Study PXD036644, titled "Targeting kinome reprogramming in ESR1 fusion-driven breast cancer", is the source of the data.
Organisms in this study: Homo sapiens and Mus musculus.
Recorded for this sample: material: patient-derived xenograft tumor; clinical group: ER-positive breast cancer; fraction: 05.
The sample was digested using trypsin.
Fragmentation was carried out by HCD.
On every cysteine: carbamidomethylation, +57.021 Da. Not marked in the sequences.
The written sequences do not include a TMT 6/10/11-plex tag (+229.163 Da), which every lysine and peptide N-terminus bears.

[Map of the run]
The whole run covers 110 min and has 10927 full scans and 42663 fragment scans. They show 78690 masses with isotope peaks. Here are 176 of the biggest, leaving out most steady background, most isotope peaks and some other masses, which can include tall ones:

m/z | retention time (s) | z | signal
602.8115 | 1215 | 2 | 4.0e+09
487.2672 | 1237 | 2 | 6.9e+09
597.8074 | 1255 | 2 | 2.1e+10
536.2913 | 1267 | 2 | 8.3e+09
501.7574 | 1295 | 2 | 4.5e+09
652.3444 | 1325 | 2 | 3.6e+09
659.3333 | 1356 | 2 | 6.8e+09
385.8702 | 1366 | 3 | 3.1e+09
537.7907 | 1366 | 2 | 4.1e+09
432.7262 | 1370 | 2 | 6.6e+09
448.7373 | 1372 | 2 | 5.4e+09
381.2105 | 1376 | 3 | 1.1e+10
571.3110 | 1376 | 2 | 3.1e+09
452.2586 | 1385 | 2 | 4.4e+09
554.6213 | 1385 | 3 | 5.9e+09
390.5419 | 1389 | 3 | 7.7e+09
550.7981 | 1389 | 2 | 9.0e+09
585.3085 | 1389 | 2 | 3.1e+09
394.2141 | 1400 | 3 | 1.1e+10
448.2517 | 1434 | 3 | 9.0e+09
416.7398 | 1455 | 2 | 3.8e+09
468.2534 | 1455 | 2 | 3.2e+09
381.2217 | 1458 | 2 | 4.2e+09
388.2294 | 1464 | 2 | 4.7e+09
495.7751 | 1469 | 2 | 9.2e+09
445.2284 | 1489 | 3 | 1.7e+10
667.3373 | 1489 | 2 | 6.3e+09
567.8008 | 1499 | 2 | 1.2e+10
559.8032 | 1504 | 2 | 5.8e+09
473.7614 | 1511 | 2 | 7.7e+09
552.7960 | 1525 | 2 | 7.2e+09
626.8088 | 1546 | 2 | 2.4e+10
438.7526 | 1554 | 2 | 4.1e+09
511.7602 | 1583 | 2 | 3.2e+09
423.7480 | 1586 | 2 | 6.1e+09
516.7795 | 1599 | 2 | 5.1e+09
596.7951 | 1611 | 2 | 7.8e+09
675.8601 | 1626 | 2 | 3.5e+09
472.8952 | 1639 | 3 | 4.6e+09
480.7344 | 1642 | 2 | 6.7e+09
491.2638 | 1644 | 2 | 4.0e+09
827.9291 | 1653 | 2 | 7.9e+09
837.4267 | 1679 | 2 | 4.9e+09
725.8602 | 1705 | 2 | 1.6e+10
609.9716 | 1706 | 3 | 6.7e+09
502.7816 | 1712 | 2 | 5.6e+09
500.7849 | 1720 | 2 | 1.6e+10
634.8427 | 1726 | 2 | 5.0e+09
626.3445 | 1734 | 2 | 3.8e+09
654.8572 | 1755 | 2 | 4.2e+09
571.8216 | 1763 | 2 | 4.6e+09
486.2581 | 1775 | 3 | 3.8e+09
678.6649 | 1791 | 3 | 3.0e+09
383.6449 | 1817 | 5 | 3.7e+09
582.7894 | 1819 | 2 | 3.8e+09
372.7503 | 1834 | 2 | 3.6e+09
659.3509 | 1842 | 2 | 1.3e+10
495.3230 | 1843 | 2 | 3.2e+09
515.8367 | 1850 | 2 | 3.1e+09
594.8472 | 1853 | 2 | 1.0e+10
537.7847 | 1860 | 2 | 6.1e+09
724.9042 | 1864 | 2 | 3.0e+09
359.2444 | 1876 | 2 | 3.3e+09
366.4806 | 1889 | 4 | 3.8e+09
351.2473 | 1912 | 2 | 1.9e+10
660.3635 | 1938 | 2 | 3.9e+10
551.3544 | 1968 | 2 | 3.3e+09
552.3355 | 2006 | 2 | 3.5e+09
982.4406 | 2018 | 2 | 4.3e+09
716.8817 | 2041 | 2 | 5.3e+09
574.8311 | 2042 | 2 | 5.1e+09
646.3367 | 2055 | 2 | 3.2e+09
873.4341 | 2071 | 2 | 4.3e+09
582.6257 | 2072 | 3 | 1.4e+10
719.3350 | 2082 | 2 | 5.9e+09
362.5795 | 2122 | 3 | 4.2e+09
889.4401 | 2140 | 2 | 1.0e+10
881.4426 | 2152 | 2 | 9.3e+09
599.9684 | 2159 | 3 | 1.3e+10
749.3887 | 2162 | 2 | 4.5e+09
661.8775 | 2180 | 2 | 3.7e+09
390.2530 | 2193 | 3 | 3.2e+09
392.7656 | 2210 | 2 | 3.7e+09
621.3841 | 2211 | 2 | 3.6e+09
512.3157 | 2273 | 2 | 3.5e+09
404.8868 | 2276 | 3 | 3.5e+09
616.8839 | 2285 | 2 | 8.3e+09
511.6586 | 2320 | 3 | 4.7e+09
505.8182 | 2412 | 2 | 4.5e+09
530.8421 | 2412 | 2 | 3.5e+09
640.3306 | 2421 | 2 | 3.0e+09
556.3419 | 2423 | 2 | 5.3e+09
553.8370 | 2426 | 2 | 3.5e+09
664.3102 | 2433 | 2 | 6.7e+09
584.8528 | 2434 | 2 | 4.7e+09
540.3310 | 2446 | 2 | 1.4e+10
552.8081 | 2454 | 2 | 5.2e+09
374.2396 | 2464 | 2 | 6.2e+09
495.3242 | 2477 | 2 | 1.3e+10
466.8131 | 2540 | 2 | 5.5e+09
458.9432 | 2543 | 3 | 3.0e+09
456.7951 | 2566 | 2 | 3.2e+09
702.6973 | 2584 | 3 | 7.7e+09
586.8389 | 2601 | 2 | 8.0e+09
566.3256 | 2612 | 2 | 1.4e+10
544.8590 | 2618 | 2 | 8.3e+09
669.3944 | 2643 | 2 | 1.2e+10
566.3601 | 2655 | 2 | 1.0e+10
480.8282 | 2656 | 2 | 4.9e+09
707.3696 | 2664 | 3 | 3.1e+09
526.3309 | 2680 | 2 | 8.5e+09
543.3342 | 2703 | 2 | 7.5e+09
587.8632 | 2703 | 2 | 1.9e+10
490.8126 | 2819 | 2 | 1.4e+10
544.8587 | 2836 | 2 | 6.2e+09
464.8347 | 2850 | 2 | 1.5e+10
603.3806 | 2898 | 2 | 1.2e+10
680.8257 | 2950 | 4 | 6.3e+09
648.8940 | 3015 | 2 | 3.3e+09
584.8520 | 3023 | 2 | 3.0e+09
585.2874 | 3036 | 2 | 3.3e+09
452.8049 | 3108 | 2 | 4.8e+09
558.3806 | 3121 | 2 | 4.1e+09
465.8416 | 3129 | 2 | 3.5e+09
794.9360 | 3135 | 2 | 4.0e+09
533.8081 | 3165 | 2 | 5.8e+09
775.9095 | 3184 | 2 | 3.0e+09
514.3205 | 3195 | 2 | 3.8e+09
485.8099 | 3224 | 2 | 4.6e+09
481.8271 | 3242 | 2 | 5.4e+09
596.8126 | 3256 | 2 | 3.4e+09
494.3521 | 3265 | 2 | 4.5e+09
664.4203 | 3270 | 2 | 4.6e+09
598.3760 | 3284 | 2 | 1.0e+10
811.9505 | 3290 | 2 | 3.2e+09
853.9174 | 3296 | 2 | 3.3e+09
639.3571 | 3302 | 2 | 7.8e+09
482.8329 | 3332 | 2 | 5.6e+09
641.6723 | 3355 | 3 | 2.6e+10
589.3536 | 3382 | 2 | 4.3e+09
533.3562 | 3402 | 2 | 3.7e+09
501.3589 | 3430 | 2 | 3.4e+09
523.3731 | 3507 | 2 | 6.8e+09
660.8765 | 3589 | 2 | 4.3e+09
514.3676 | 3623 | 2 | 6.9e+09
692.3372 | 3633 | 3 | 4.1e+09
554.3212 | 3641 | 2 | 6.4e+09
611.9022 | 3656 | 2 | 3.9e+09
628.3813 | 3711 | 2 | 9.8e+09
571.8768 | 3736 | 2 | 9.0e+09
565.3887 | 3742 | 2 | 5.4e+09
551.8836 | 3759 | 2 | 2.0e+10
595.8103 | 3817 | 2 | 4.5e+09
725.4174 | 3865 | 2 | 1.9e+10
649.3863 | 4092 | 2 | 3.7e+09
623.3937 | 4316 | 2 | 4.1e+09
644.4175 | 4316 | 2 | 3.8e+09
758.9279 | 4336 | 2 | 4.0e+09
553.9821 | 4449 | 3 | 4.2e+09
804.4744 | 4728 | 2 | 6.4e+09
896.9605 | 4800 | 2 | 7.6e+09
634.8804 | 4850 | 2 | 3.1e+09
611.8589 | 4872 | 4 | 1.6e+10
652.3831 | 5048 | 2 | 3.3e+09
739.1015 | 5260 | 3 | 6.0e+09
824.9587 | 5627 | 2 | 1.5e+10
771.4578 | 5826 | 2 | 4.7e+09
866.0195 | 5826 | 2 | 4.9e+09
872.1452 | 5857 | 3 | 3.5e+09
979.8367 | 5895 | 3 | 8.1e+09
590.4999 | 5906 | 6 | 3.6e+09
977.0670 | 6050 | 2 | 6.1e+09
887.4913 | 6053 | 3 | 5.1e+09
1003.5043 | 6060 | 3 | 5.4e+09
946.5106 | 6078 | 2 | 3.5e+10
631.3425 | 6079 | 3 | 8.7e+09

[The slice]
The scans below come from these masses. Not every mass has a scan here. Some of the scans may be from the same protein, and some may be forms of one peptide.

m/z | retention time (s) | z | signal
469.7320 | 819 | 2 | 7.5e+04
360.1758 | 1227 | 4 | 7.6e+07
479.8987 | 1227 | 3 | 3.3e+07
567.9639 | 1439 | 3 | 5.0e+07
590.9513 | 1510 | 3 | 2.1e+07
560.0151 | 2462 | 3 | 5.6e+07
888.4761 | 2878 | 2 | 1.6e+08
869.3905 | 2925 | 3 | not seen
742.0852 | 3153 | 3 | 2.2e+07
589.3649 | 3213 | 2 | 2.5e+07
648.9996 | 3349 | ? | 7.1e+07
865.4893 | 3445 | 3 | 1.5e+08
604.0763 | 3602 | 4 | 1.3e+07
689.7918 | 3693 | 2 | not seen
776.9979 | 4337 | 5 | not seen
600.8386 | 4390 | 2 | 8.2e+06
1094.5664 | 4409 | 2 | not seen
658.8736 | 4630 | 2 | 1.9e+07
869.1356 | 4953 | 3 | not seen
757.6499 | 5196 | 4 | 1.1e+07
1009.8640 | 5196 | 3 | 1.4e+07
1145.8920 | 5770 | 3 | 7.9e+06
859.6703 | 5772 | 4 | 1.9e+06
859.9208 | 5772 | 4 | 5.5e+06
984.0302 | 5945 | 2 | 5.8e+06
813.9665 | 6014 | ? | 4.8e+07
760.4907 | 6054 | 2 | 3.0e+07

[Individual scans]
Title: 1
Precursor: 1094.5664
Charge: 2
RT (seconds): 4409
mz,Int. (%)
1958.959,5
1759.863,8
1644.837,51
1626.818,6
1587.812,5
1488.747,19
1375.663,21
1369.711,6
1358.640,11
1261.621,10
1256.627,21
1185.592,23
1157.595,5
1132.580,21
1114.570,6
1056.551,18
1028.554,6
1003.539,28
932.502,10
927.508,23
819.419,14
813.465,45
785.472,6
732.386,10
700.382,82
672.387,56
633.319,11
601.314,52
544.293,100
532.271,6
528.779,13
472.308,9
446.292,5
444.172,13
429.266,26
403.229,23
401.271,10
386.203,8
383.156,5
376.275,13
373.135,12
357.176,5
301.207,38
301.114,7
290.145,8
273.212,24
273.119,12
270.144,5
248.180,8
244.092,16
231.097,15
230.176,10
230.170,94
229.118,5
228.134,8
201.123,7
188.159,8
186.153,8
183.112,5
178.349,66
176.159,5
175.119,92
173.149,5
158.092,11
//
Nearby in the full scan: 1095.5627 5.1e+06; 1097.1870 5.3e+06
Likeliest peptide: AQDGVINEEALSVTELDR
Conf.: very high, 99%
Next best: -
Source protein: Programmed cell death 6-interacting protein (Pdcd6ip, Q9WU78, Mus musculus)
Fragment assignments: 158.092 -> y1-17, 175.119 -> y1, 183.112 -> int(LS-18), 201.123 -> int(LS), 228.134 -> int(IN), 229.118 -> int(LD), 230.170 -> cleaved tag, 231.097 -> int(TE), 244.092 -> int(QD), 273.119 -> y2-17, 273.212 -> a1, 290.145 -> y2, 301.114 -> int(QDG), 301.207 -> b1, 357.176 -> int(INE), 373.135 -> int(NEE), 386.203 -> y3-17, 401.271 -> a2, 403.229 -> y3, 429.266 -> b2, 444.172 -> int(NEEA), 532.271 -> y4, 544.293 -> b3, 601.314 -> b4, 633.319 -> y5, 672.387 -> a5, 700.382 -> b5, 732.386 -> y6, 785.472 -> a6, 813.465 -> b6, 819.419 -> y7, 927.508 -> b7, 932.502 -> y8, 1003.539 -> y9, 1028.554 -> a8, 1056.551 -> b8, 1114.570 -> y10-18, 1132.580 -> y10, 1157.595 -> a9, 1185.592 -> b9, 1256.627 -> b10, 1261.621 -> y11, 1358.640 -> y12-17, 1369.711 -> b11, 1375.663 -> y12, 1488.747 -> y13, 1587.812 -> y14, 1626.818 -> y15-18, 1644.837 -> y15, 1759.863 -> y16

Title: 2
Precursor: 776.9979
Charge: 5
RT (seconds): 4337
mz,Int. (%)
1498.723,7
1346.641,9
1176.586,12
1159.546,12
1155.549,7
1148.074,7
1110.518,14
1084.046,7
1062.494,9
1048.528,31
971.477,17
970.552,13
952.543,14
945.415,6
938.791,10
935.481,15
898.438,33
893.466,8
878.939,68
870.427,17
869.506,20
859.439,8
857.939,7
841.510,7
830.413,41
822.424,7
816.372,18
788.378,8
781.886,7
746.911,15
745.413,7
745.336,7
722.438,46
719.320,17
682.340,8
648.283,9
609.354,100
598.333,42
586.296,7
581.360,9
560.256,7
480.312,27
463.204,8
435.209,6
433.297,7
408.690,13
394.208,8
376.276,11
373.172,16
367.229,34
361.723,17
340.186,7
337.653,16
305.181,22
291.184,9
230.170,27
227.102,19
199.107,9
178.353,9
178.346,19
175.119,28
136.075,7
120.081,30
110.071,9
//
Likeliest peptide: HLEIFTPPGGGGHGGAAPELPPAQPRPDAGGDFYLR
Conf.: very high, 99%
Next best: -
Source protein: Forkhead box protein K2 (FOXK2, Q01167)
Fragment assignments: 110.071 -> imm H, 120.081 -> imm F, 136.075 -> imm Y, 175.119 -> y1, 199.107 -> int(TP), 227.102 -> int(PE), 230.170 -> cleaved tag, 305.181 -> b3^2+, 340.186 -> int(PEL), 361.723 -> b4^2+, 367.229 -> b1, 394.208 -> int(PPAQ), 463.204 -> int(PGGGGH), 480.312 -> b2, 581.360 -> a3, 586.296 -> y16^3+, 598.333 -> y4, 609.354 -> b3, 682.340 -> y12^2+, 722.438 -> b4, 781.886 -> y14^2+, 822.424 -> b15^2+, 830.413 -> y15^2+, 841.510 -> a5, 857.939 -> b16^2+, 869.506 -> b5, 870.427 -> y16-17^2+, 878.939 -> y16^2+, 893.466 -> b17^2+, 898.438 -> y8, 935.481 -> y17^2+, 938.791 -> y29^3+, 952.543 -> b6-18, 970.552 -> b6, 1048.528 -> y19^2+, 1084.046 -> y20^2+, 1110.518 -> y10, 1148.074 -> y22^2+, 1176.586 -> y23^2+, 1346.641 -> y12-17

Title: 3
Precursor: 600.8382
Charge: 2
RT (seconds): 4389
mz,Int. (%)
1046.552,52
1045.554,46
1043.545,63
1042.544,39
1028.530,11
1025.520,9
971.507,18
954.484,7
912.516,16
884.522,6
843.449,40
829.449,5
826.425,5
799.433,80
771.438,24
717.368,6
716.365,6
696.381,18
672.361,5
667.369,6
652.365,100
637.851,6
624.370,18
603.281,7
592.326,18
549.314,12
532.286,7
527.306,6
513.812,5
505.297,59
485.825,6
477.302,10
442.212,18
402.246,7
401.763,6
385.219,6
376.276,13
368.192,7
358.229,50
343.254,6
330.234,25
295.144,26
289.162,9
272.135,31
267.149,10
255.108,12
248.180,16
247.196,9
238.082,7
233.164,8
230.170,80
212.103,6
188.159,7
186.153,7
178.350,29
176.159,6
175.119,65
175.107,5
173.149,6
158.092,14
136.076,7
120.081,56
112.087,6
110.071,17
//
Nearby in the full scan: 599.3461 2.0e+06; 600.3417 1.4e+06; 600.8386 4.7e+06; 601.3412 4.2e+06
Likeliest peptide: QFFFINR
Conf.: very high, 99%
Next best: -
Source protein: Mismatch repair endonuclease PMS2 (PMS2, P54278)
Fragment assignments: 112.087 -> imm R-17, 120.081 -> imm F, 158.092 -> y1-17, 175.119 -> y1, 230.170 -> cleaved tag, 267.149 -> int(FF-28), 272.135 -> y2-17, 289.162 -> y2, 295.144 -> int(FF), 330.234 -> a1, 358.229 -> b1, 385.219 -> y3-17, 402.246 -> y3, 442.212 -> int(FFF), 477.302 -> a2, 505.297 -> b2, 532.286 -> y4-17, 549.314 -> y4, 592.326 -> prec-17^2+, 624.370 -> a3, 652.365 -> b3, 696.381 -> y5, 771.438 -> a4, 799.433 -> b4, 826.425 -> y6-17, 843.449 -> y6, 884.522 -> a5, 912.516 -> b5

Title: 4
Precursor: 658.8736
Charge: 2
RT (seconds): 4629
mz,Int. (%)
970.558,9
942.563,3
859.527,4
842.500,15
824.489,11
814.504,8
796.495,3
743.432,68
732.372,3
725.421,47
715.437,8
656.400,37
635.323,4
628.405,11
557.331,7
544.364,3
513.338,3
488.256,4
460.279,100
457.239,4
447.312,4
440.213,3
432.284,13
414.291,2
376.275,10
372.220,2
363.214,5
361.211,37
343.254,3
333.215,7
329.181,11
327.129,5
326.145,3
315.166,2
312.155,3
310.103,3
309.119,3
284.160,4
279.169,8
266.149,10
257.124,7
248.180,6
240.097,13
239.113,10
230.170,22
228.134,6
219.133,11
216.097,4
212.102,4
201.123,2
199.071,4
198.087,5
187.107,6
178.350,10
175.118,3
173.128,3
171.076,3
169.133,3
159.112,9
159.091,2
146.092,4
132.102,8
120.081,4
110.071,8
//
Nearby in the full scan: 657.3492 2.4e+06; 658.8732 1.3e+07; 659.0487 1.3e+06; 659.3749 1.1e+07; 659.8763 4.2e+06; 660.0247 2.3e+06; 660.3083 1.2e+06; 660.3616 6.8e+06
Likeliest peptide: MVPVSVQQSL
Conf.: very high, 99%
Next best: -
Source protein: Programmed cell death 6-interacting protein (Pdcd6ip, Q9WU78, Mus musculus)
Fragment assignments: 132.102 -> y1, 159.112 -> int(VS-28), 187.107 -> int(VS), 198.087 -> int(QS-18), 201.123 -> y2-18, 216.097 -> int(QS), 219.133 -> y2, 228.134 -> int(VQ), 230.170 -> cleaved tag, 257.124 -> int(QQ), 266.149 -> int(PVS-18), 284.160 -> int(PVS), 315.166 -> int(SVQ), 329.181 -> y3-18, 333.215 -> a1, 361.211 -> b1, 432.284 -> a2, 457.239 -> y4-18, 460.279 -> b2, 557.331 -> b3, 628.405 -> a4, 656.400 -> b4, 715.437 -> a5, 725.421 -> b5-18, 743.432 -> b5, 814.504 -> a6, 824.489 -> b6-18, 842.500 -> b6, 942.563 -> a7, 970.558 -> b7

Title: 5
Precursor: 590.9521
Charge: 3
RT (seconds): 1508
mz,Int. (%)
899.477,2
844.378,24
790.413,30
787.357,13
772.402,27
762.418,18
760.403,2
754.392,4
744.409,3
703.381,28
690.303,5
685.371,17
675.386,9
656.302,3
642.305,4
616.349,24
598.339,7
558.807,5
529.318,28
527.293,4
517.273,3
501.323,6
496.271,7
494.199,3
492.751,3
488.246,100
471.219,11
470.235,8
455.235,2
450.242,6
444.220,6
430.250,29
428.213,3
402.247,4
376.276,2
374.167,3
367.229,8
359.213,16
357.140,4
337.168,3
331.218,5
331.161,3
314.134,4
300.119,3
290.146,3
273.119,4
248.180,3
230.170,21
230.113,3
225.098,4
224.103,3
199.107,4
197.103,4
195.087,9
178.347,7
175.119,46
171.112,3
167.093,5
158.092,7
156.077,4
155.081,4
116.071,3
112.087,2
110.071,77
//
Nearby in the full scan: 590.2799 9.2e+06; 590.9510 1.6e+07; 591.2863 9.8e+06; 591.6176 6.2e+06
Likeliest peptide: EAVSSSHGPSDPTDR
Conf.: very high, 99%
Next best: -
Source protein: Mismatch repair endonuclease PMS2 (PMS2, P54278)
Fragment assignments: 110.071 -> imm H, 112.087 -> imm R-17, 155.081 -> int(GP), 158.092 -> y1-17, 167.093 -> int(HG-28), 171.112 -> int(AV), 175.119 -> y1, 195.087 -> int(HG), 197.103 -> int(SH-28), 199.107 -> int(PT), 225.098 -> int(SH), 230.170 -> cleaved tag, 273.119 -> y2-17, 290.146 -> y2, 300.119 -> int(PSD), 314.134 -> int(DPT), 331.218 -> a1, 357.140 -> int(GPSD), 359.213 -> b1, 374.167 -> y3-17, 430.250 -> b2, 455.235 -> b7-18^2+, 470.235 -> y4-18, 471.219 -> y4-17, 488.246 -> y4, 492.751 -> b8^2+, 501.323 -> a3, 529.318 -> b3, 598.339 -> b4-18, 616.349 -> b4, 642.305 -> b11^2+, 675.386 -> a5, 685.371 -> b5-18, 690.303 -> y6, 703.381 -> b5, 762.418 -> a6, 772.402 -> b6-18, 787.357 -> y7, 790.413 -> b6, 844.378 -> y8

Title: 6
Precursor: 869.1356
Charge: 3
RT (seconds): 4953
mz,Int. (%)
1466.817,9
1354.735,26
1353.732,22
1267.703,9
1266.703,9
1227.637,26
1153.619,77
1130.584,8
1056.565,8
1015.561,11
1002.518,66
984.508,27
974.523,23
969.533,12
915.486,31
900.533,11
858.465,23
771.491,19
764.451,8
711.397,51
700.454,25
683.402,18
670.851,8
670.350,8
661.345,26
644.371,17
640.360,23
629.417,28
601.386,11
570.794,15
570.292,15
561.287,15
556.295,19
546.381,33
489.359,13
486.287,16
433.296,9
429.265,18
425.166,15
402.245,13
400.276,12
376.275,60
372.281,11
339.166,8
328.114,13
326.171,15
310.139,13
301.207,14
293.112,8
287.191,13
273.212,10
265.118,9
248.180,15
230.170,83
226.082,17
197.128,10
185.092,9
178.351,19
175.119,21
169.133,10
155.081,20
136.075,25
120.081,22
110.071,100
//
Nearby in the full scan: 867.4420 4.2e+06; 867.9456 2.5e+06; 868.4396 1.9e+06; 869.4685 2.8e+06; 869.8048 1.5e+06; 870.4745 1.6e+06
Likeliest peptide: AQGPGAFGSHLSLPSPVELEQVR
Conf.: very high, 99%
Next best: -
Source protein: Ras and Rab interactor 1 (RIN1, Q13671)
Fragment assignments: 110.071 -> imm H, 120.081 -> imm F, 155.081 -> int(GP), 169.133 -> int(PV-28), 175.119 -> y1, 185.092 -> int(PS), 197.128 -> int(PV), 230.170 -> cleaved tag, 273.212 -> a1, 301.207 -> b1, 326.171 -> int(PVE), 402.245 -> y3, 429.265 -> b2, 486.287 -> b3, 561.287 -> b10-18^2+, 570.292 -> b10^2+, 570.794 -> b10^2+ isotope, 640.360 -> b5, 644.371 -> y5, 661.345 -> b12-18^2+, 670.350 -> b12^2+, 670.851 -> b12^2+ isotope, 683.402 -> a6, 711.397 -> b6, 858.465 -> b7, 915.486 -> b8, 969.533 -> y8, 974.523 -> y18-18^2+, 984.508 -> b9-18, 1002.518 -> b9, 1056.565 -> y9, 1153.619 -> y10, 1266.703 -> y11, 1267.703 -> y11 isotope, 1353.732 -> y12, 1354.735 -> y12 isotope, 1466.817 -> y13

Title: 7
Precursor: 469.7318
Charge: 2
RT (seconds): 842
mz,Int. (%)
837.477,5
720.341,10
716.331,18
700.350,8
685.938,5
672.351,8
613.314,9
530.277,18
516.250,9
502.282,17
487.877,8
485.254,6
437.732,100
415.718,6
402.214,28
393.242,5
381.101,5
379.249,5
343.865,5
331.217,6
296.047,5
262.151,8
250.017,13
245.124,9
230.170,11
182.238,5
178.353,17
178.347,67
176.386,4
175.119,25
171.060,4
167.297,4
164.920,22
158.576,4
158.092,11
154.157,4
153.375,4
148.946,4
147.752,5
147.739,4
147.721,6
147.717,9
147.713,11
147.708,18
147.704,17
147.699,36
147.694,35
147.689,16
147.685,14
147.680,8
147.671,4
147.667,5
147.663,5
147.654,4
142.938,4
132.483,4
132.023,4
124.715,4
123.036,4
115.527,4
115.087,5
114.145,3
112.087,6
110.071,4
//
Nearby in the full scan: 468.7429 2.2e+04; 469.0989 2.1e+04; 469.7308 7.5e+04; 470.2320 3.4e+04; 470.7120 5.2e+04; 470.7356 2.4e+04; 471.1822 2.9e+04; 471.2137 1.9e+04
Likeliest peptide: not identified

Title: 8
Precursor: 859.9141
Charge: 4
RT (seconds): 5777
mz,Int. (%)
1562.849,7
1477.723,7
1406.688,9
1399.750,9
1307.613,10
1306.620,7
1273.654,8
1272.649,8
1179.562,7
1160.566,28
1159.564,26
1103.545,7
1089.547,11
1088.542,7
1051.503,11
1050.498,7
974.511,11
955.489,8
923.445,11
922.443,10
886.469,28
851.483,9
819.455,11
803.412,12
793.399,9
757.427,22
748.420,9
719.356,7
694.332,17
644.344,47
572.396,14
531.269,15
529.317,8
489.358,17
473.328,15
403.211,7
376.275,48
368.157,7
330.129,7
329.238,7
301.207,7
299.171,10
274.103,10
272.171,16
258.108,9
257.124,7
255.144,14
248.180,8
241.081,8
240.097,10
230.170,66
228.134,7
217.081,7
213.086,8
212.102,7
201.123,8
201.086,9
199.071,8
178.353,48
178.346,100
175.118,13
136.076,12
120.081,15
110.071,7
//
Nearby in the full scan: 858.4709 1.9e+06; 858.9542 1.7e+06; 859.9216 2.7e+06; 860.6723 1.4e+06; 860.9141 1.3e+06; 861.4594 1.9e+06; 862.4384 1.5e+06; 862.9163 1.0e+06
Likeliest peptide: VAEDLESEGLMAEEVQAVQQ[Deamidated]QEVYGAMPR
Conf.: low, 60%
Next best: VAEDLESEGLMAEEVQAVQ[Deamidated]QQEVYGAMPR (very low, 15%); VAEDLESEGLMAEEVQAVQQQ[Deamidated]EVYGAMPR (very low, 15%); VAEDLESEGLMAEEVQ[Deamidated]AVQQQEVYGAMPR (very low, 5%)
The fragments leave the site open.
Source protein: Spectrin alpha chain, non-erythrocytic 1 (Sptan1, P16546, Mus musculus)
Fragment assignments under the best match: 136.076 -> imm Y, 175.118 -> y1, 230.170 -> cleaved tag, 255.144 -> y2-17, 272.171 -> y2, 274.103 -> int(SEG), 299.171 -> int(VQA), 329.238 -> b1, 330.129 -> int(AEE), 403.211 -> y3, 529.317 -> b3, 531.269 -> y5, 644.344 -> b4, 694.332 -> y6, 757.427 -> b5, 793.399 -> y7, 886.469 -> b6, 922.443 -> y8, 923.445 -> y8 isotope, 955.489 -> b7-18, 1050.498 -> y9, 1159.564 -> b9, 1160.566 -> b9 isotope, 1272.649 -> b10, 1273.654 -> b10 isotope, 1307.613 -> y11

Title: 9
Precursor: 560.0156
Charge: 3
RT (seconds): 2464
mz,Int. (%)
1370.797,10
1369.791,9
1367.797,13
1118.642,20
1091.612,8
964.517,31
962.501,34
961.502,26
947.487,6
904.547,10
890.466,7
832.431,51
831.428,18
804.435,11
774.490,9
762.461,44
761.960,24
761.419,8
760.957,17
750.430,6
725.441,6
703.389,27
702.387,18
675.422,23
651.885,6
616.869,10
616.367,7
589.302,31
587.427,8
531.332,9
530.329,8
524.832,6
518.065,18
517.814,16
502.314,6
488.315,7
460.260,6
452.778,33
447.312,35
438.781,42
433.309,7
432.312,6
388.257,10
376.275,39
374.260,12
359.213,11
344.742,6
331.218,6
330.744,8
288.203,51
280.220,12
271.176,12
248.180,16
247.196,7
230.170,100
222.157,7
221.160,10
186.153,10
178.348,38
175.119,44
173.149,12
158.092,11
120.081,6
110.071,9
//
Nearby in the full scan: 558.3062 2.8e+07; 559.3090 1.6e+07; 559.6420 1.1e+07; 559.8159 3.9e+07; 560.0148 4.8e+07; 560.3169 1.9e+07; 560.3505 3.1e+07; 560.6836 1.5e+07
Likeliest peptide: KTSEVDLAK
Conf.: very high, 99%
Next best: -
Source protein: Programmed cell death 6-interacting protein (Pdcd6ip, Q9WU78, Mus musculus)
Fragment assignments: 230.170 -> cleaved tag, 344.742 -> b2^2+, 376.275 -> y1, 388.257 -> b3^2+, 447.312 -> y2, 452.778 -> b4^2+, 502.314 -> b5^2+, 587.427 -> b1, 616.367 -> b7^2+, 616.869 -> b7^2+ isotope, 651.885 -> b8^2+, 675.422 -> y4, 774.490 -> y5, 904.547 -> b4, 1091.612 -> y8, 1118.642 -> b6

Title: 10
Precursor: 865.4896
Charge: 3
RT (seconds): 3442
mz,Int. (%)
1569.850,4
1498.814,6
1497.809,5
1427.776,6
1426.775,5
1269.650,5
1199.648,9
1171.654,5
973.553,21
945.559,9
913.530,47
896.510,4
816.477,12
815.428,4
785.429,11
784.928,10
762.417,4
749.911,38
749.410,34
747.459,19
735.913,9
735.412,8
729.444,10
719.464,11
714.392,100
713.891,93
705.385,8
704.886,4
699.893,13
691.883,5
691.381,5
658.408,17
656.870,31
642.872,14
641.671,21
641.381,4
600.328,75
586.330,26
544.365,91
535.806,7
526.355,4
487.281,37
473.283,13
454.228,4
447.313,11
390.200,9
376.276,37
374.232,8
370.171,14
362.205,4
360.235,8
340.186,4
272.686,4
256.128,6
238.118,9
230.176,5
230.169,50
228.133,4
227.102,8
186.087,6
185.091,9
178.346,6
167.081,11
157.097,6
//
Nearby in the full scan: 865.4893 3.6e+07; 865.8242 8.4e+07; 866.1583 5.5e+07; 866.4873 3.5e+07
Likeliest peptide: CKPEPELNAAIPSANPAK
Conf.: very high, 99%
Next best: -
Source protein: Programmed cell death 6-interacting protein (Pdcd6ip, Q9WU78, Mus musculus)
Fragment assignments: 157.097 -> int(PS-28), 167.081 -> int(PS-18), 185.091 -> int(PS), 186.087 -> int(NA), 227.102 -> int(PE), 228.133 -> int(LN), 230.169 -> cleaved tag, 238.118 -> int(PSA-18), 256.128 -> int(PSA), 272.686 -> y3^2+, 340.186 -> int(PEL), 362.205 -> a1, 370.171 -> int(PSAN), 374.232 -> b2^2+, 376.276 -> y1, 390.200 -> b1, 447.313 -> y2, 454.228 -> int(PELN), 487.281 -> b4^2+, 526.355 -> y3-18, 535.806 -> b5^2+, 544.365 -> y3, 600.328 -> b6^2+, 641.381 -> y4-17, 656.870 -> b7^2+, 658.408 -> y4, 704.886 -> b8-18^2+, 705.385 -> b8-17^2+, 713.891 -> b8^2+, 714.392 -> b8^2+ isotope, 719.464 -> a2, 729.444 -> y5, 747.459 -> b2, 749.410 -> b9^2+, 749.911 -> b9^2+ isotope, 784.928 -> b10^2+, 785.429 -> b10^2+ isotope, 816.477 -> y6, 896.510 -> y7-17, 913.530 -> y7, 945.559 -> a4, 973.553 -> b4, 1171.654 -> a6, 1199.648 -> b6, 1426.775 -> b8, 1427.776 -> b8 isotope, 1497.809 -> b9, 1498.814 -> b9 isotope

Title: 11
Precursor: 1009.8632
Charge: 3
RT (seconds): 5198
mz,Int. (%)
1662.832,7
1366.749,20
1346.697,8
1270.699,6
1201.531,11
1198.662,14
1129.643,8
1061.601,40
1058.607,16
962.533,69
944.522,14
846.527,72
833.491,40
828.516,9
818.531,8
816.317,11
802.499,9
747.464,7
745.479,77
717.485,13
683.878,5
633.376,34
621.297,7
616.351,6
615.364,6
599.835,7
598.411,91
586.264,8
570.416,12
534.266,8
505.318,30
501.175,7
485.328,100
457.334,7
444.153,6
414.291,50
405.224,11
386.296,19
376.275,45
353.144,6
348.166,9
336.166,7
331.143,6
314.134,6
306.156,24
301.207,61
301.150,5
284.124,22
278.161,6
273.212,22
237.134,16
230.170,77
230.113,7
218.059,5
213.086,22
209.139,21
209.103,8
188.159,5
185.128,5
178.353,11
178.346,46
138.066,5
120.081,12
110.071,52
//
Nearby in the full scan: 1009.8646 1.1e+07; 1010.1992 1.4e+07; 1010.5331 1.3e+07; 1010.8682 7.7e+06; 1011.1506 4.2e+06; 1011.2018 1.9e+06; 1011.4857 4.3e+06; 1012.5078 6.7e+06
Likeliest peptide: AIALFTPDACGLSDPAHVESLQEK
Conf.: very high, 99%
Next best: -
Source protein: Nuclear receptor subfamily 2 group F member 6 (NR2F6, P10588)
Fragment assignments: 110.071 -> imm H, 120.081 -> imm F, 185.128 -> int(IA), 209.103 -> int(AH), 209.139 -> int(HV-28), 213.086 -> int(PD), 218.059 -> int(CG), 230.170 -> cleaved tag, 237.134 -> int(HV), 273.212 -> a1, 284.124 -> int(PDA), 301.207 -> b1, 306.156 -> int(PAH), 314.134 -> int(TPD), 331.143 -> int(CGL), 376.275 -> y1, 386.296 -> a2, 405.224 -> int(PAHV), 414.291 -> b2, 444.153 -> int(PDAC), 457.334 -> a3, 485.328 -> b3, 501.175 -> int(PDACG), 505.318 -> y2, 534.266 -> int(PAHVE), 570.416 -> a4, 598.411 -> b4, 599.835 -> y8^2+, 615.364 -> y3-18, 616.351 -> y3-17, 621.297 -> int(PAHVES), 633.376 -> y3, 683.878 -> y10^2+, 717.485 -> a5, 745.479 -> b5, 818.531 -> a6, 828.516 -> b6-18, 833.491 -> y5, 846.527 -> b6, 944.522 -> y6-18, 962.533 -> y6, 1058.607 -> b8, 1061.601 -> y7, 1129.643 -> b9, 1198.662 -> y8, 1346.697 -> b11, 1366.749 -> y10

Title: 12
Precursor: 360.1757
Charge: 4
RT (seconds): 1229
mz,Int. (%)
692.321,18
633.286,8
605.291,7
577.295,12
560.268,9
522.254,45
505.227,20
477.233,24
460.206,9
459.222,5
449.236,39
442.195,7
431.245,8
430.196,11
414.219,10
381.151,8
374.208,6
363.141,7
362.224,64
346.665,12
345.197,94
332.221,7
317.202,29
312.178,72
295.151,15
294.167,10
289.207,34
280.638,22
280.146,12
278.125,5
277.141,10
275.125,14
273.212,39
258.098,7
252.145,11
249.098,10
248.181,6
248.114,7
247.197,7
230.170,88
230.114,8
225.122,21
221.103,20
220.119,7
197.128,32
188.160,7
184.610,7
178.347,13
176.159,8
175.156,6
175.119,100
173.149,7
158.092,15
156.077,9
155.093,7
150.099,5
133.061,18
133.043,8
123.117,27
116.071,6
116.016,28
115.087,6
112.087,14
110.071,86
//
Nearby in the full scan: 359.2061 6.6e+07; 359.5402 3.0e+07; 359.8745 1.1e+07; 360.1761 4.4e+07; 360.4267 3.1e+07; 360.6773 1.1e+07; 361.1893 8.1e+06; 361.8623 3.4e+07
Likeliest peptide: DCQIDQHHR
Conf.: very high, 99%
Next best: -
Source protein: Nuclear receptor subfamily 2 group F member 6 (NR2F6, P10588)
Fragment assignments: 110.071 -> imm H, 112.087 -> imm R-17, 133.043 -> imm C(cam), 158.092 -> y1-17, 175.119 -> y1, 225.122 -> y3^2+, 230.170 -> cleaved tag, 275.125 -> int(HH), 280.638 -> y4-17^2+, 294.167 -> y2-18, 295.151 -> y2-17, 312.178 -> y2, 317.202 -> a1, 345.197 -> b1, 346.665 -> y5^2+, 381.151 -> int(DQH), 449.236 -> y3, 477.233 -> a2, 505.227 -> b2, 560.268 -> y4-17, 577.295 -> y4, 605.291 -> a3, 633.286 -> b3, 692.321 -> y5

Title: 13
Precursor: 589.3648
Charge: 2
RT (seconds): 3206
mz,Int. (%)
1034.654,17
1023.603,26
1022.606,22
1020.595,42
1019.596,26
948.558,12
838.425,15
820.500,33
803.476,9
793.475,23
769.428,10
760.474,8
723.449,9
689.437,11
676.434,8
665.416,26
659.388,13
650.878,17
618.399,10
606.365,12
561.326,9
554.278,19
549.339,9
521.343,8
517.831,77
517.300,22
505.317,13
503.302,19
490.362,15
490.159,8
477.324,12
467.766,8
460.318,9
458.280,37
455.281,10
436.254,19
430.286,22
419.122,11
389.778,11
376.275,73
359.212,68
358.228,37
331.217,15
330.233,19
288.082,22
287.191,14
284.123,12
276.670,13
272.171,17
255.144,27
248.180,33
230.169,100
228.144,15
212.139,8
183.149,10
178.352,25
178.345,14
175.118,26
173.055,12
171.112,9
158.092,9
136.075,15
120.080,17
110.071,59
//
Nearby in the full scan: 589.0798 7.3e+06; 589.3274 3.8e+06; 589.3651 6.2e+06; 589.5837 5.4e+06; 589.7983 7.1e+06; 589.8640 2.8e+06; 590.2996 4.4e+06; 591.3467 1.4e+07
Likeliest peptide: GAPPLQLPR
Conf.: very high, 99%
Next best: -
Source protein: Forkhead box protein K2 (FOXK2, Q01167)
Fragment assignments: 158.092 -> y1-17, 175.118 -> y1, 230.169 -> cleaved tag, 255.144 -> y2-17, 272.171 -> y2, 287.191 -> b1, 330.233 -> a2, 358.228 -> b2, 455.281 -> b3, 665.416 -> b5, 723.449 -> y6, 793.475 -> b6, 803.476 -> y7-17, 820.500 -> y7

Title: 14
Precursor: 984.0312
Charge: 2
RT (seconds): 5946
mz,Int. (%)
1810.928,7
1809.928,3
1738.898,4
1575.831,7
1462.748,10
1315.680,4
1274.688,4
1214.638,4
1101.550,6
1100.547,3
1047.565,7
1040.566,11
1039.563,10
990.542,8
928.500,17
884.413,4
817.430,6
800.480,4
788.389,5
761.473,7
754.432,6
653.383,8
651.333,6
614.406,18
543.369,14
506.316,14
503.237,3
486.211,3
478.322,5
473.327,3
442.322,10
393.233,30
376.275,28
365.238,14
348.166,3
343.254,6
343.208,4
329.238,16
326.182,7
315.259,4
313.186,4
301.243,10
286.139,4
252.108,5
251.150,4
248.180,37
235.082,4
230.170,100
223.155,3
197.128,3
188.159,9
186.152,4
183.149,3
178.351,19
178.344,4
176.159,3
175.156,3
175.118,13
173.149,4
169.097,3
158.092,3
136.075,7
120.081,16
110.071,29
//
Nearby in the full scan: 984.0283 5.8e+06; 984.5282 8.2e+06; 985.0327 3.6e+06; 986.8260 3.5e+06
Likeliest peptide: YIFTLGDIAQLCPAR
Conf.: very high, 99%
Next best: -
Source protein: Condensin-2 complex subunit D3 (NCAPD3, P42695)
Fragment assignments: 120.081 -> imm F, 136.075 -> imm Y, 158.092 -> y1-17, 175.118 -> y1, 230.170 -> cleaved tag, 286.139 -> int(LGD), 313.186 -> int(IAQ), 326.182 -> y3-17, 343.208 -> y3, 365.238 -> a1, 393.233 -> b1, 478.322 -> a2, 486.211 -> y4-17, 503.237 -> y4, 506.316 -> b2, 653.383 -> b3, 754.432 -> b4, 928.500 -> y8, 1039.563 -> b7, 1040.566 -> b7 isotope, 1100.547 -> y10

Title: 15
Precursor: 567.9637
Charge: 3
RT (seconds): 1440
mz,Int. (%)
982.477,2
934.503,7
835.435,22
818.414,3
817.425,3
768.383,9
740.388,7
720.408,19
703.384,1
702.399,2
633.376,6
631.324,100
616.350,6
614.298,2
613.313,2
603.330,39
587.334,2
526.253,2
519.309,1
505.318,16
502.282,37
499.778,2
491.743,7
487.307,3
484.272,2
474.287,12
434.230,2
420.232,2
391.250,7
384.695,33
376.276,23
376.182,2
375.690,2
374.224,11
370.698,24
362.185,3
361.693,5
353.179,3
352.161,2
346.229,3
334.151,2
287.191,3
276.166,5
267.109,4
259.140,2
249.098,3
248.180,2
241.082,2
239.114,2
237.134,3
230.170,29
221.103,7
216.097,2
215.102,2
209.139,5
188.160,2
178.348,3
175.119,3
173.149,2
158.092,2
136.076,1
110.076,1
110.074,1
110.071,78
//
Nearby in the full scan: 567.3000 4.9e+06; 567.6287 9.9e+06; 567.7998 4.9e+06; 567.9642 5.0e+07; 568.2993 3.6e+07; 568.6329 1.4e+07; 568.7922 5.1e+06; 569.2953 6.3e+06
Likeliest peptide: GSQEHVDSQEK
Conf.: very high, 99%
Next best: -
Source protein: Mismatch repair endonuclease PMS2 (PMS2, P54278) (or a close relative)
Fragment assignments: 110.071 -> imm H, 209.139 -> int(HV-28), 215.102 -> int(VD), 216.097 -> int(SQ), 230.170 -> cleaved tag, 237.134 -> int(HV), 239.114 -> int(EH-28), 249.098 -> int(EH-18), 267.109 -> int(EH), 287.191 -> b1, 346.229 -> a2, 352.161 -> int(HVD), 374.224 -> b2, 375.690 -> b5-18^2+, 376.182 -> b5-17^2+, 376.276 -> y1, 384.695 -> b5^2+, 434.230 -> b6^2+, 474.287 -> a3, 484.272 -> b3-18, 487.307 -> y2-18, 491.743 -> b7^2+, 502.282 -> b3, 505.318 -> y2, 526.253 -> b8-18^2+, 603.330 -> a4, 613.313 -> b4-18, 614.298 -> b4-17, 616.350 -> y3-17, 631.324 -> b4, 633.376 -> y3, 702.399 -> y4-18, 703.384 -> y4-17, 720.408 -> y4, 740.388 -> a5, 768.383 -> b5, 817.425 -> y5-18, 818.414 -> y5-17, 835.435 -> y5, 934.503 -> y6, 982.477 -> b7

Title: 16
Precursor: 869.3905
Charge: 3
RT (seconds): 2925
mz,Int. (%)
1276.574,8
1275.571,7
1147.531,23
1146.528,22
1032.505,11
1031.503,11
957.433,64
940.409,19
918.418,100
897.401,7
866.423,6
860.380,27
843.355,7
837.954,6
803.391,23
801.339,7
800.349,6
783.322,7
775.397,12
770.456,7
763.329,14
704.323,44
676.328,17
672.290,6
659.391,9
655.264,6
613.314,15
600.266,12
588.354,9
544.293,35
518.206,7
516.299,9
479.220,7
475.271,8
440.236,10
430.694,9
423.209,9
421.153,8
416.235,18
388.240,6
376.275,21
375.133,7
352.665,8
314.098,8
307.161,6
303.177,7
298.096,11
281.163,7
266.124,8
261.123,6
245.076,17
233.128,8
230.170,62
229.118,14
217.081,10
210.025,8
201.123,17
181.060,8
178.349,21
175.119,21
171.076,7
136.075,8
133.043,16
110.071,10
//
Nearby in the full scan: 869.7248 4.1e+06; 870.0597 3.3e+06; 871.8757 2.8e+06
Likeliest peptide: GEQCVDIDECTIPPYCHQR
Conf.: very high, 99%
Next best: -
Source protein: EGF-containing fibulin-like extracellular matrix protein 1 (EFEMP1, Q12805)
Fragment assignments: 110.071 -> imm H, 133.043 -> imm C(cam), 136.075 -> imm Y, 175.119 -> y1, 201.123 -> int(DI-28), 217.081 -> int(DE-28), 229.118 -> int(DI), 230.170 -> cleaved tag, 233.128 -> int(PY-28), 245.076 -> int(DE), 261.123 -> int(PY), 266.124 -> int(HQ), 298.096 -> int(CH), 303.177 -> y2, 375.133 -> int(CVD), 388.240 -> a2, 416.235 -> b2, 421.153 -> int(PYC), 423.209 -> y3-17, 430.694 -> y6^2+, 440.236 -> y3, 479.220 -> y7^2+, 516.299 -> a3, 518.206 -> int(PPYC), 544.293 -> b3, 600.266 -> y4, 655.264 -> int(PPYCH), 676.328 -> a4, 704.323 -> b4, 763.329 -> y5, 775.397 -> a5, 783.322 -> int(PPYCHQ), 803.391 -> b5, 843.355 -> y6-17, 860.380 -> y6, 918.418 -> b6, 940.409 -> y7-17, 957.433 -> y7, 1031.503 -> b7, 1032.505 -> b7 isotope, 1146.528 -> b8, 1147.531 -> b8 isotope, 1275.571 -> b9, 1276.574 -> b9 isotope

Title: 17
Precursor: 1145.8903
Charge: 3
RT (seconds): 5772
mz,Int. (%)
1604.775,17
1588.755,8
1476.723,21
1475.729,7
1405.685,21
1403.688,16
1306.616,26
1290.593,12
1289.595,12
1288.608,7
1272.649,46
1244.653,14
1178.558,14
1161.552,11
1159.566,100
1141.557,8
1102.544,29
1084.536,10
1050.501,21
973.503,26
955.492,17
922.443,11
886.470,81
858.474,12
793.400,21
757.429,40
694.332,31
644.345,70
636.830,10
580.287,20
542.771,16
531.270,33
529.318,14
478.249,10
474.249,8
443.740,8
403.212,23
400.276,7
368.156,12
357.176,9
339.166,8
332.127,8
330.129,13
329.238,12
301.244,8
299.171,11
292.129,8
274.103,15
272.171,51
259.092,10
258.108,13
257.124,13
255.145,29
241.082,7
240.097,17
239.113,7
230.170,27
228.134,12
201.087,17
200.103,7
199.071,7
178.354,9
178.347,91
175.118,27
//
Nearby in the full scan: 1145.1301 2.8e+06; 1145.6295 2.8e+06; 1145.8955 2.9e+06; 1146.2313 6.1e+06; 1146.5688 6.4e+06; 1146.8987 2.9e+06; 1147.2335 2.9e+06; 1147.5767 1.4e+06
Likeliest peptide: VAEDLESEGLMAEEVQAVQQQEVYGAMPR
Conf.: very high, 99%
Next best: -
Source protein: Spectrin alpha chain, non-erythrocytic 1 (Sptan1, P16546, Mus musculus)
Fragment assignments: 175.118 -> y1, 200.103 -> int(QA), 201.087 -> int(AE), 228.134 -> int(VQ), 230.170 -> cleaved tag, 240.097 -> int(QE-18), 241.082 -> int(EE-18), 255.145 -> y2-17, 257.124 -> int(QQ), 258.108 -> int(QE), 259.092 -> int(EE), 272.171 -> y2, 274.103 -> int(SEG), 292.129 -> int(YGA), 299.171 -> int(VQA), 301.244 -> a1, 329.238 -> b1, 330.129 -> int(AEE), 332.127 -> int(MAE), 339.166 -> int(EVQ-18), 357.176 -> int(EVQ), 400.276 -> b2, 403.212 -> y3, 474.249 -> y4, 529.318 -> b3, 531.270 -> y5, 644.345 -> b4, 694.332 -> y6, 757.429 -> b5, 793.400 -> y7, 858.474 -> a6, 886.470 -> b6, 922.443 -> y8, 955.492 -> b7-18, 973.503 -> b7, 1050.501 -> y9, 1084.536 -> b8-18, 1102.544 -> b8, 1141.557 -> b9-18, 1159.566 -> b9, 1178.558 -> y10, 1244.653 -> a10, 1272.649 -> b10, 1288.608 -> y11-18, 1289.595 -> y11-17, 1290.593 -> y11-17 isotope, 1306.616 -> y11, 1403.688 -> b11, 1405.685 -> y12, 1476.723 -> y13, 1604.775 -> y14

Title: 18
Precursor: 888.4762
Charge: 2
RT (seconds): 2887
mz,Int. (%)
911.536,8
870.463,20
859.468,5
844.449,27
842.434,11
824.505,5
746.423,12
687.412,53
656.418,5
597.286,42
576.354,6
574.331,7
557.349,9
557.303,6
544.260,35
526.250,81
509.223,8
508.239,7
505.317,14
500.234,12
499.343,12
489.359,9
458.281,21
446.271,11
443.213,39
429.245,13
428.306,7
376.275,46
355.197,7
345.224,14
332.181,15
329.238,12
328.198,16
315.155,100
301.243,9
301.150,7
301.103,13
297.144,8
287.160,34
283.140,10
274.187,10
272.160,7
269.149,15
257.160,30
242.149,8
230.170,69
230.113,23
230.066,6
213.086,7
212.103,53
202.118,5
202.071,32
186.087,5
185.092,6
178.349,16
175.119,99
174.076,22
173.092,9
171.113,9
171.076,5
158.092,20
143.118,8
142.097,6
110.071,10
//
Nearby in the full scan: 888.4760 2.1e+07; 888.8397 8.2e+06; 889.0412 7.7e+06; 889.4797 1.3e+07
Likeliest peptide: none found

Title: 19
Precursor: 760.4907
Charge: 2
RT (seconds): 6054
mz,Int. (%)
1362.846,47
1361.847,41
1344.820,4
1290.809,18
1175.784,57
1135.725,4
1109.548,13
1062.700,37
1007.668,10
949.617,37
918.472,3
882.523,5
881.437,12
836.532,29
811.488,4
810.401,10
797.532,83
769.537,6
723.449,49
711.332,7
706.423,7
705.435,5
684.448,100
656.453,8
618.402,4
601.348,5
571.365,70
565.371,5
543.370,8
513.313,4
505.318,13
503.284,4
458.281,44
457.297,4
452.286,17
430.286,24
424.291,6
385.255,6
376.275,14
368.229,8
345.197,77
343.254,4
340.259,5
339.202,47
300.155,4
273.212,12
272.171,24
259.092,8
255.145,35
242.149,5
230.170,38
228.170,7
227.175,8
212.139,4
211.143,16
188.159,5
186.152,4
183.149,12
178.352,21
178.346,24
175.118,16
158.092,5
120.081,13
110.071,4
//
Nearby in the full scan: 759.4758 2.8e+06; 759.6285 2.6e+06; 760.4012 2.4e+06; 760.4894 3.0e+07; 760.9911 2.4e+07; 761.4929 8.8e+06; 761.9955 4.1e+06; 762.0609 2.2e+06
Likeliest peptide: DILLLPLQLPR
Conf.: very high, 99%
Next best: -
Source protein: Ras and Rab interactor 1 (RIN1, Q13671)
Fragment assignments: 158.092 -> y1-17, 175.118 -> y1, 183.149 -> int(LP-28), 211.143 -> int(LP), 227.175 -> int(IL), 230.170 -> cleaved tag, 242.149 -> int(LQ), 255.145 -> y2-17, 272.171 -> y2, 339.202 -> int(PLQ), 340.259 -> int(ILL), 345.197 -> b1, 368.229 -> y3-17, 385.255 -> y3, 430.286 -> a2, 452.286 -> int(LPLQ), 458.281 -> b2, 513.313 -> y4, 543.370 -> a3, 571.365 -> b3, 656.453 -> a4, 684.448 -> b4, 706.423 -> y6-17, 723.449 -> y6, 769.537 -> a5, 797.532 -> b5, 836.532 -> y7, 949.617 -> y8, 1007.668 -> b7, 1062.700 -> y9, 1135.725 -> b8, 1175.784 -> y10

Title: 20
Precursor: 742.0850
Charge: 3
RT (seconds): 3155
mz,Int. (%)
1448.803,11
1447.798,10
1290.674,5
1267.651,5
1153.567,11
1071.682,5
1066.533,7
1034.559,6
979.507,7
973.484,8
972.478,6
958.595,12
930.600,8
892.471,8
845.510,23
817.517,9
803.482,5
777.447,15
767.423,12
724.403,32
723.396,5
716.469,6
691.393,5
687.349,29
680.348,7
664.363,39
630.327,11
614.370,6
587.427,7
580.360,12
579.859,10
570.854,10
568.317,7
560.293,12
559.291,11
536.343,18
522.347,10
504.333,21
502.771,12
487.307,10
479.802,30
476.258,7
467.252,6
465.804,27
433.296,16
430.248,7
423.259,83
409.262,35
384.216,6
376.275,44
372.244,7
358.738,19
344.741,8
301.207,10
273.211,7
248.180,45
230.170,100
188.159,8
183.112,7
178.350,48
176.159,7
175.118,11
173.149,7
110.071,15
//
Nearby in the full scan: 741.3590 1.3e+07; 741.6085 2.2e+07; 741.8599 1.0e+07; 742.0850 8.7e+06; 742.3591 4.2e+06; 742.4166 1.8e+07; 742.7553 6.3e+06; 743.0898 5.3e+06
Likeliest peptide: KEEILSSSDICQK
Conf.: very high, 99%
Next best: -
Source protein: Mismatch repair endonuclease PMS2 (PMS2, P54278)
Fragment assignments: 230.170 -> cleaved tag, 358.738 -> b2^2+, 376.275 -> y1, 423.259 -> b3^2+, 479.802 -> b4^2+, 487.307 -> y2-17, 504.333 -> y2, 536.343 -> b5^2+, 570.854 -> b6-18^2+, 579.859 -> b6^2+, 580.360 -> b6^2+ isotope, 587.427 -> b1, 614.370 -> b7-18^2+, 664.363 -> y3, 716.469 -> b2, 724.403 -> b9^2+, 777.447 -> y4, 817.517 -> a3, 845.510 -> b3, 892.471 -> y5, 930.600 -> a4, 958.595 -> b4, 979.507 -> y6, 1066.533 -> y7, 1071.682 -> b5, 1153.567 -> y8, 1447.798 -> b9, 1448.803 -> b9 isotope

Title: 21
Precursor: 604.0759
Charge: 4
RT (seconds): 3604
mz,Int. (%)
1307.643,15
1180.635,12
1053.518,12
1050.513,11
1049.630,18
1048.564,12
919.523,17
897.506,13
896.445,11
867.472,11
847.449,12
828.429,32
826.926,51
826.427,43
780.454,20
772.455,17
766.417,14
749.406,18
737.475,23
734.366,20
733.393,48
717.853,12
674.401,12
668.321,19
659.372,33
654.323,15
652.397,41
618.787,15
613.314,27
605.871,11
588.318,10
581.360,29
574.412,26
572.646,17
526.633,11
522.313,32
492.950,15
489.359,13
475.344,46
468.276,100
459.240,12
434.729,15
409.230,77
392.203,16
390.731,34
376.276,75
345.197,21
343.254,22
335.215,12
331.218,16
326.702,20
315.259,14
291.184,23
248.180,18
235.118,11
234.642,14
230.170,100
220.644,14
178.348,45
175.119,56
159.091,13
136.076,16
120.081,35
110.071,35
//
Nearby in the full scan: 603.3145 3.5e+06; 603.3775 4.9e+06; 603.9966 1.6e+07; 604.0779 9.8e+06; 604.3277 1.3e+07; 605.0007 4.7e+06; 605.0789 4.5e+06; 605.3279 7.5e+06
Likeliest peptide: THLAQLQNTEEFLHLPHR
Conf.: very high, 99%
Next best: -
Source protein: Kelch repeat and BTB domain-containing protein 4 (KBTBD4, Q9NVX7)
Fragment assignments: 110.071 -> imm H, 120.081 -> imm F, 175.119 -> y1, 230.170 -> cleaved tag, 234.642 -> b2^2+, 291.184 -> b3^2+, 326.702 -> b4^2+, 331.218 -> b1, 390.731 -> b5^2+, 392.203 -> y3-17, 409.230 -> y3, 468.276 -> b2, 522.313 -> y4, 581.360 -> b3, 652.397 -> b4, 659.372 -> y5, 772.455 -> y6, 780.454 -> b5, 919.523 -> y7, 1048.564 -> y8

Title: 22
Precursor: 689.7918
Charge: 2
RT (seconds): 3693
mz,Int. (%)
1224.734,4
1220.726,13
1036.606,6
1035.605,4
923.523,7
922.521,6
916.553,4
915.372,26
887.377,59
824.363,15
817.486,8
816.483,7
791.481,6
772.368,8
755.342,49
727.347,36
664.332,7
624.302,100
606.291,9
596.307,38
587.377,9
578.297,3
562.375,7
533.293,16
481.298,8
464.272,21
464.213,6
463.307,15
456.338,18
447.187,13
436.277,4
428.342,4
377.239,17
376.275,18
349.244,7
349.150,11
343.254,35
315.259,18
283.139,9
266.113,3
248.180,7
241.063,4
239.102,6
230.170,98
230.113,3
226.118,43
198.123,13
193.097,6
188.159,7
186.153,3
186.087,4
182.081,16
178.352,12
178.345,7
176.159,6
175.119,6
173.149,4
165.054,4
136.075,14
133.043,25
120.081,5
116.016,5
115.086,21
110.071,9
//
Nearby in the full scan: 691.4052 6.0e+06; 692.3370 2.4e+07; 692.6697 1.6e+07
Likeliest peptide: FSCMCPQGY
Conf.: very high, 99%
Next best: -
Source protein: EGF-containing fibulin-like extracellular matrix protein 1 (EFEMP1, Q12805)
Fragment assignments: 120.081 -> imm F, 133.043 -> imm C(cam), 136.075 -> imm Y, 182.081 -> y1, 230.170 -> cleaved tag, 239.102 -> y2, 283.139 -> int(PQG), 349.150 -> y3-18, 349.244 -> a1, 377.239 -> b1, 436.277 -> a2, 447.187 -> y4-17, 464.213 -> y4, 464.272 -> b2, 596.307 -> a3, 606.291 -> b3-18, 624.302 -> b3, 727.347 -> a4, 755.342 -> b4, 887.377 -> a5, 915.372 -> b5

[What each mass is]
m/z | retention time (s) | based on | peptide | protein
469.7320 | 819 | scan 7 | unassigned | -
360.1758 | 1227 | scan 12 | DCQIDQHHR | NR2F6
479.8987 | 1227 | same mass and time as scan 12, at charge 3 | DCQIDQHHR | NR2F6
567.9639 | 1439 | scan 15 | GSQEHVDSQEK | PMS2 (or a close relative)
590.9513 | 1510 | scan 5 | EAVSSSHGPSDPTDR | PMS2
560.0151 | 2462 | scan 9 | KTSEVDLAK | Pdcd6ip
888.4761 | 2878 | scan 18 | unassigned | -
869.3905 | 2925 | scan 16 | GEQCVDIDECTIPPYCHQR | EFEMP1
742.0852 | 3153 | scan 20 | KEEILSSSDICQK | PMS2
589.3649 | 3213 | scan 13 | GAPPLQLPR | FOXK2
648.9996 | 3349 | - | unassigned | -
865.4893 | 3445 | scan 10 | CKPEPELNAAIPSANPAK | Pdcd6ip
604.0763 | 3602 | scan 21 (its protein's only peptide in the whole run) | THLAQLQNTEEFLHLPHR | KBTBD4 (rests on one peptide)
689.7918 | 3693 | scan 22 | FSCMCPQGY | EFEMP1
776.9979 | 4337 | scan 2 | HLEIFTPPGGGGHGGAAPELPPAQPRPDAGGDFYLR | FOXK2
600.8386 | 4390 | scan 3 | QFFFINR | PMS2
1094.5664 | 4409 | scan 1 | AQDGVINEEALSVTELDR | Pdcd6ip
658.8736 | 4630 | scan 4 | MVPVSVQQSL | Pdcd6ip
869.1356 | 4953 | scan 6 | AQGPGAFGSHLSLPSPVELEQVR | RIN1
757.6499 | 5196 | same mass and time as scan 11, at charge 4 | AIALFTPDACGLSDPAHVESLQEK | NR2F6
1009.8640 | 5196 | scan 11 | AIALFTPDACGLSDPAHVESLQEK | NR2F6
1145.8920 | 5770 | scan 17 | VAEDLESEGLMAEEVQAVQQQEVYGAMPR | Sptan1
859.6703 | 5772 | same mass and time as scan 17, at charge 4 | VAEDLESEGLMAEEVQAVQQQEVYGAMPR | Sptan1
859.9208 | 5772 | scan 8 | VAEDLESEGLMAEEVQAVQQ[Deamidated]QEVYGAMPR (site uncertain) | Sptan1
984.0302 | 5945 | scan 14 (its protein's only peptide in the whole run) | YIFTLGDIAQLCPAR | NCAPD3 (rests on one peptide)
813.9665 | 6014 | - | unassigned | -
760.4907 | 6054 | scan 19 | DILLLPLQLPR | RIN1

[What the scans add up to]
- Scans 1, 4, 9 and 10: 4 peptides of Programmed cell death 6-interacting protein (Pdcd6ip, Q9WU78, Mus musculus). These scans cover residues 11-19, 358-367, 524-541 and 589-606 of its 869 residues.
- Scans 2 and 13: 2 peptides of Forkhead box protein K2 (FOXK2, Q01167). These scans cover residues 79-114 and 131-139 of its 660 residues.
- Scans 3, 5, 15 and 20: 4 peptides of Mismatch repair endonuclease PMS2 (PMS2, P54278). These scans cover residues 288-294, 473-487, 528-538 and 581-593 of its 862 residues. 1 of the peptides could also come from a close relative.
- Scans 6 and 19: 2 peptides of Ras and Rab interactor 1 (RIN1, Q13671). These scans cover residues 153-163 and 474-496 of its 783 residues.
- Scans 11 and 12: 2 peptides of Nuclear receptor subfamily 2 group F member 6 (NR2F6, P10588). These scans cover residues 97-105 and 307-330 of its 404 residues.
- Scans 16 and 22: 2 peptides of EGF-containing fibulin-like extracellular matrix protein 1 (EFEMP1, Q12805). These scans cover residues 209-227 and 316-324 of its 493 residues.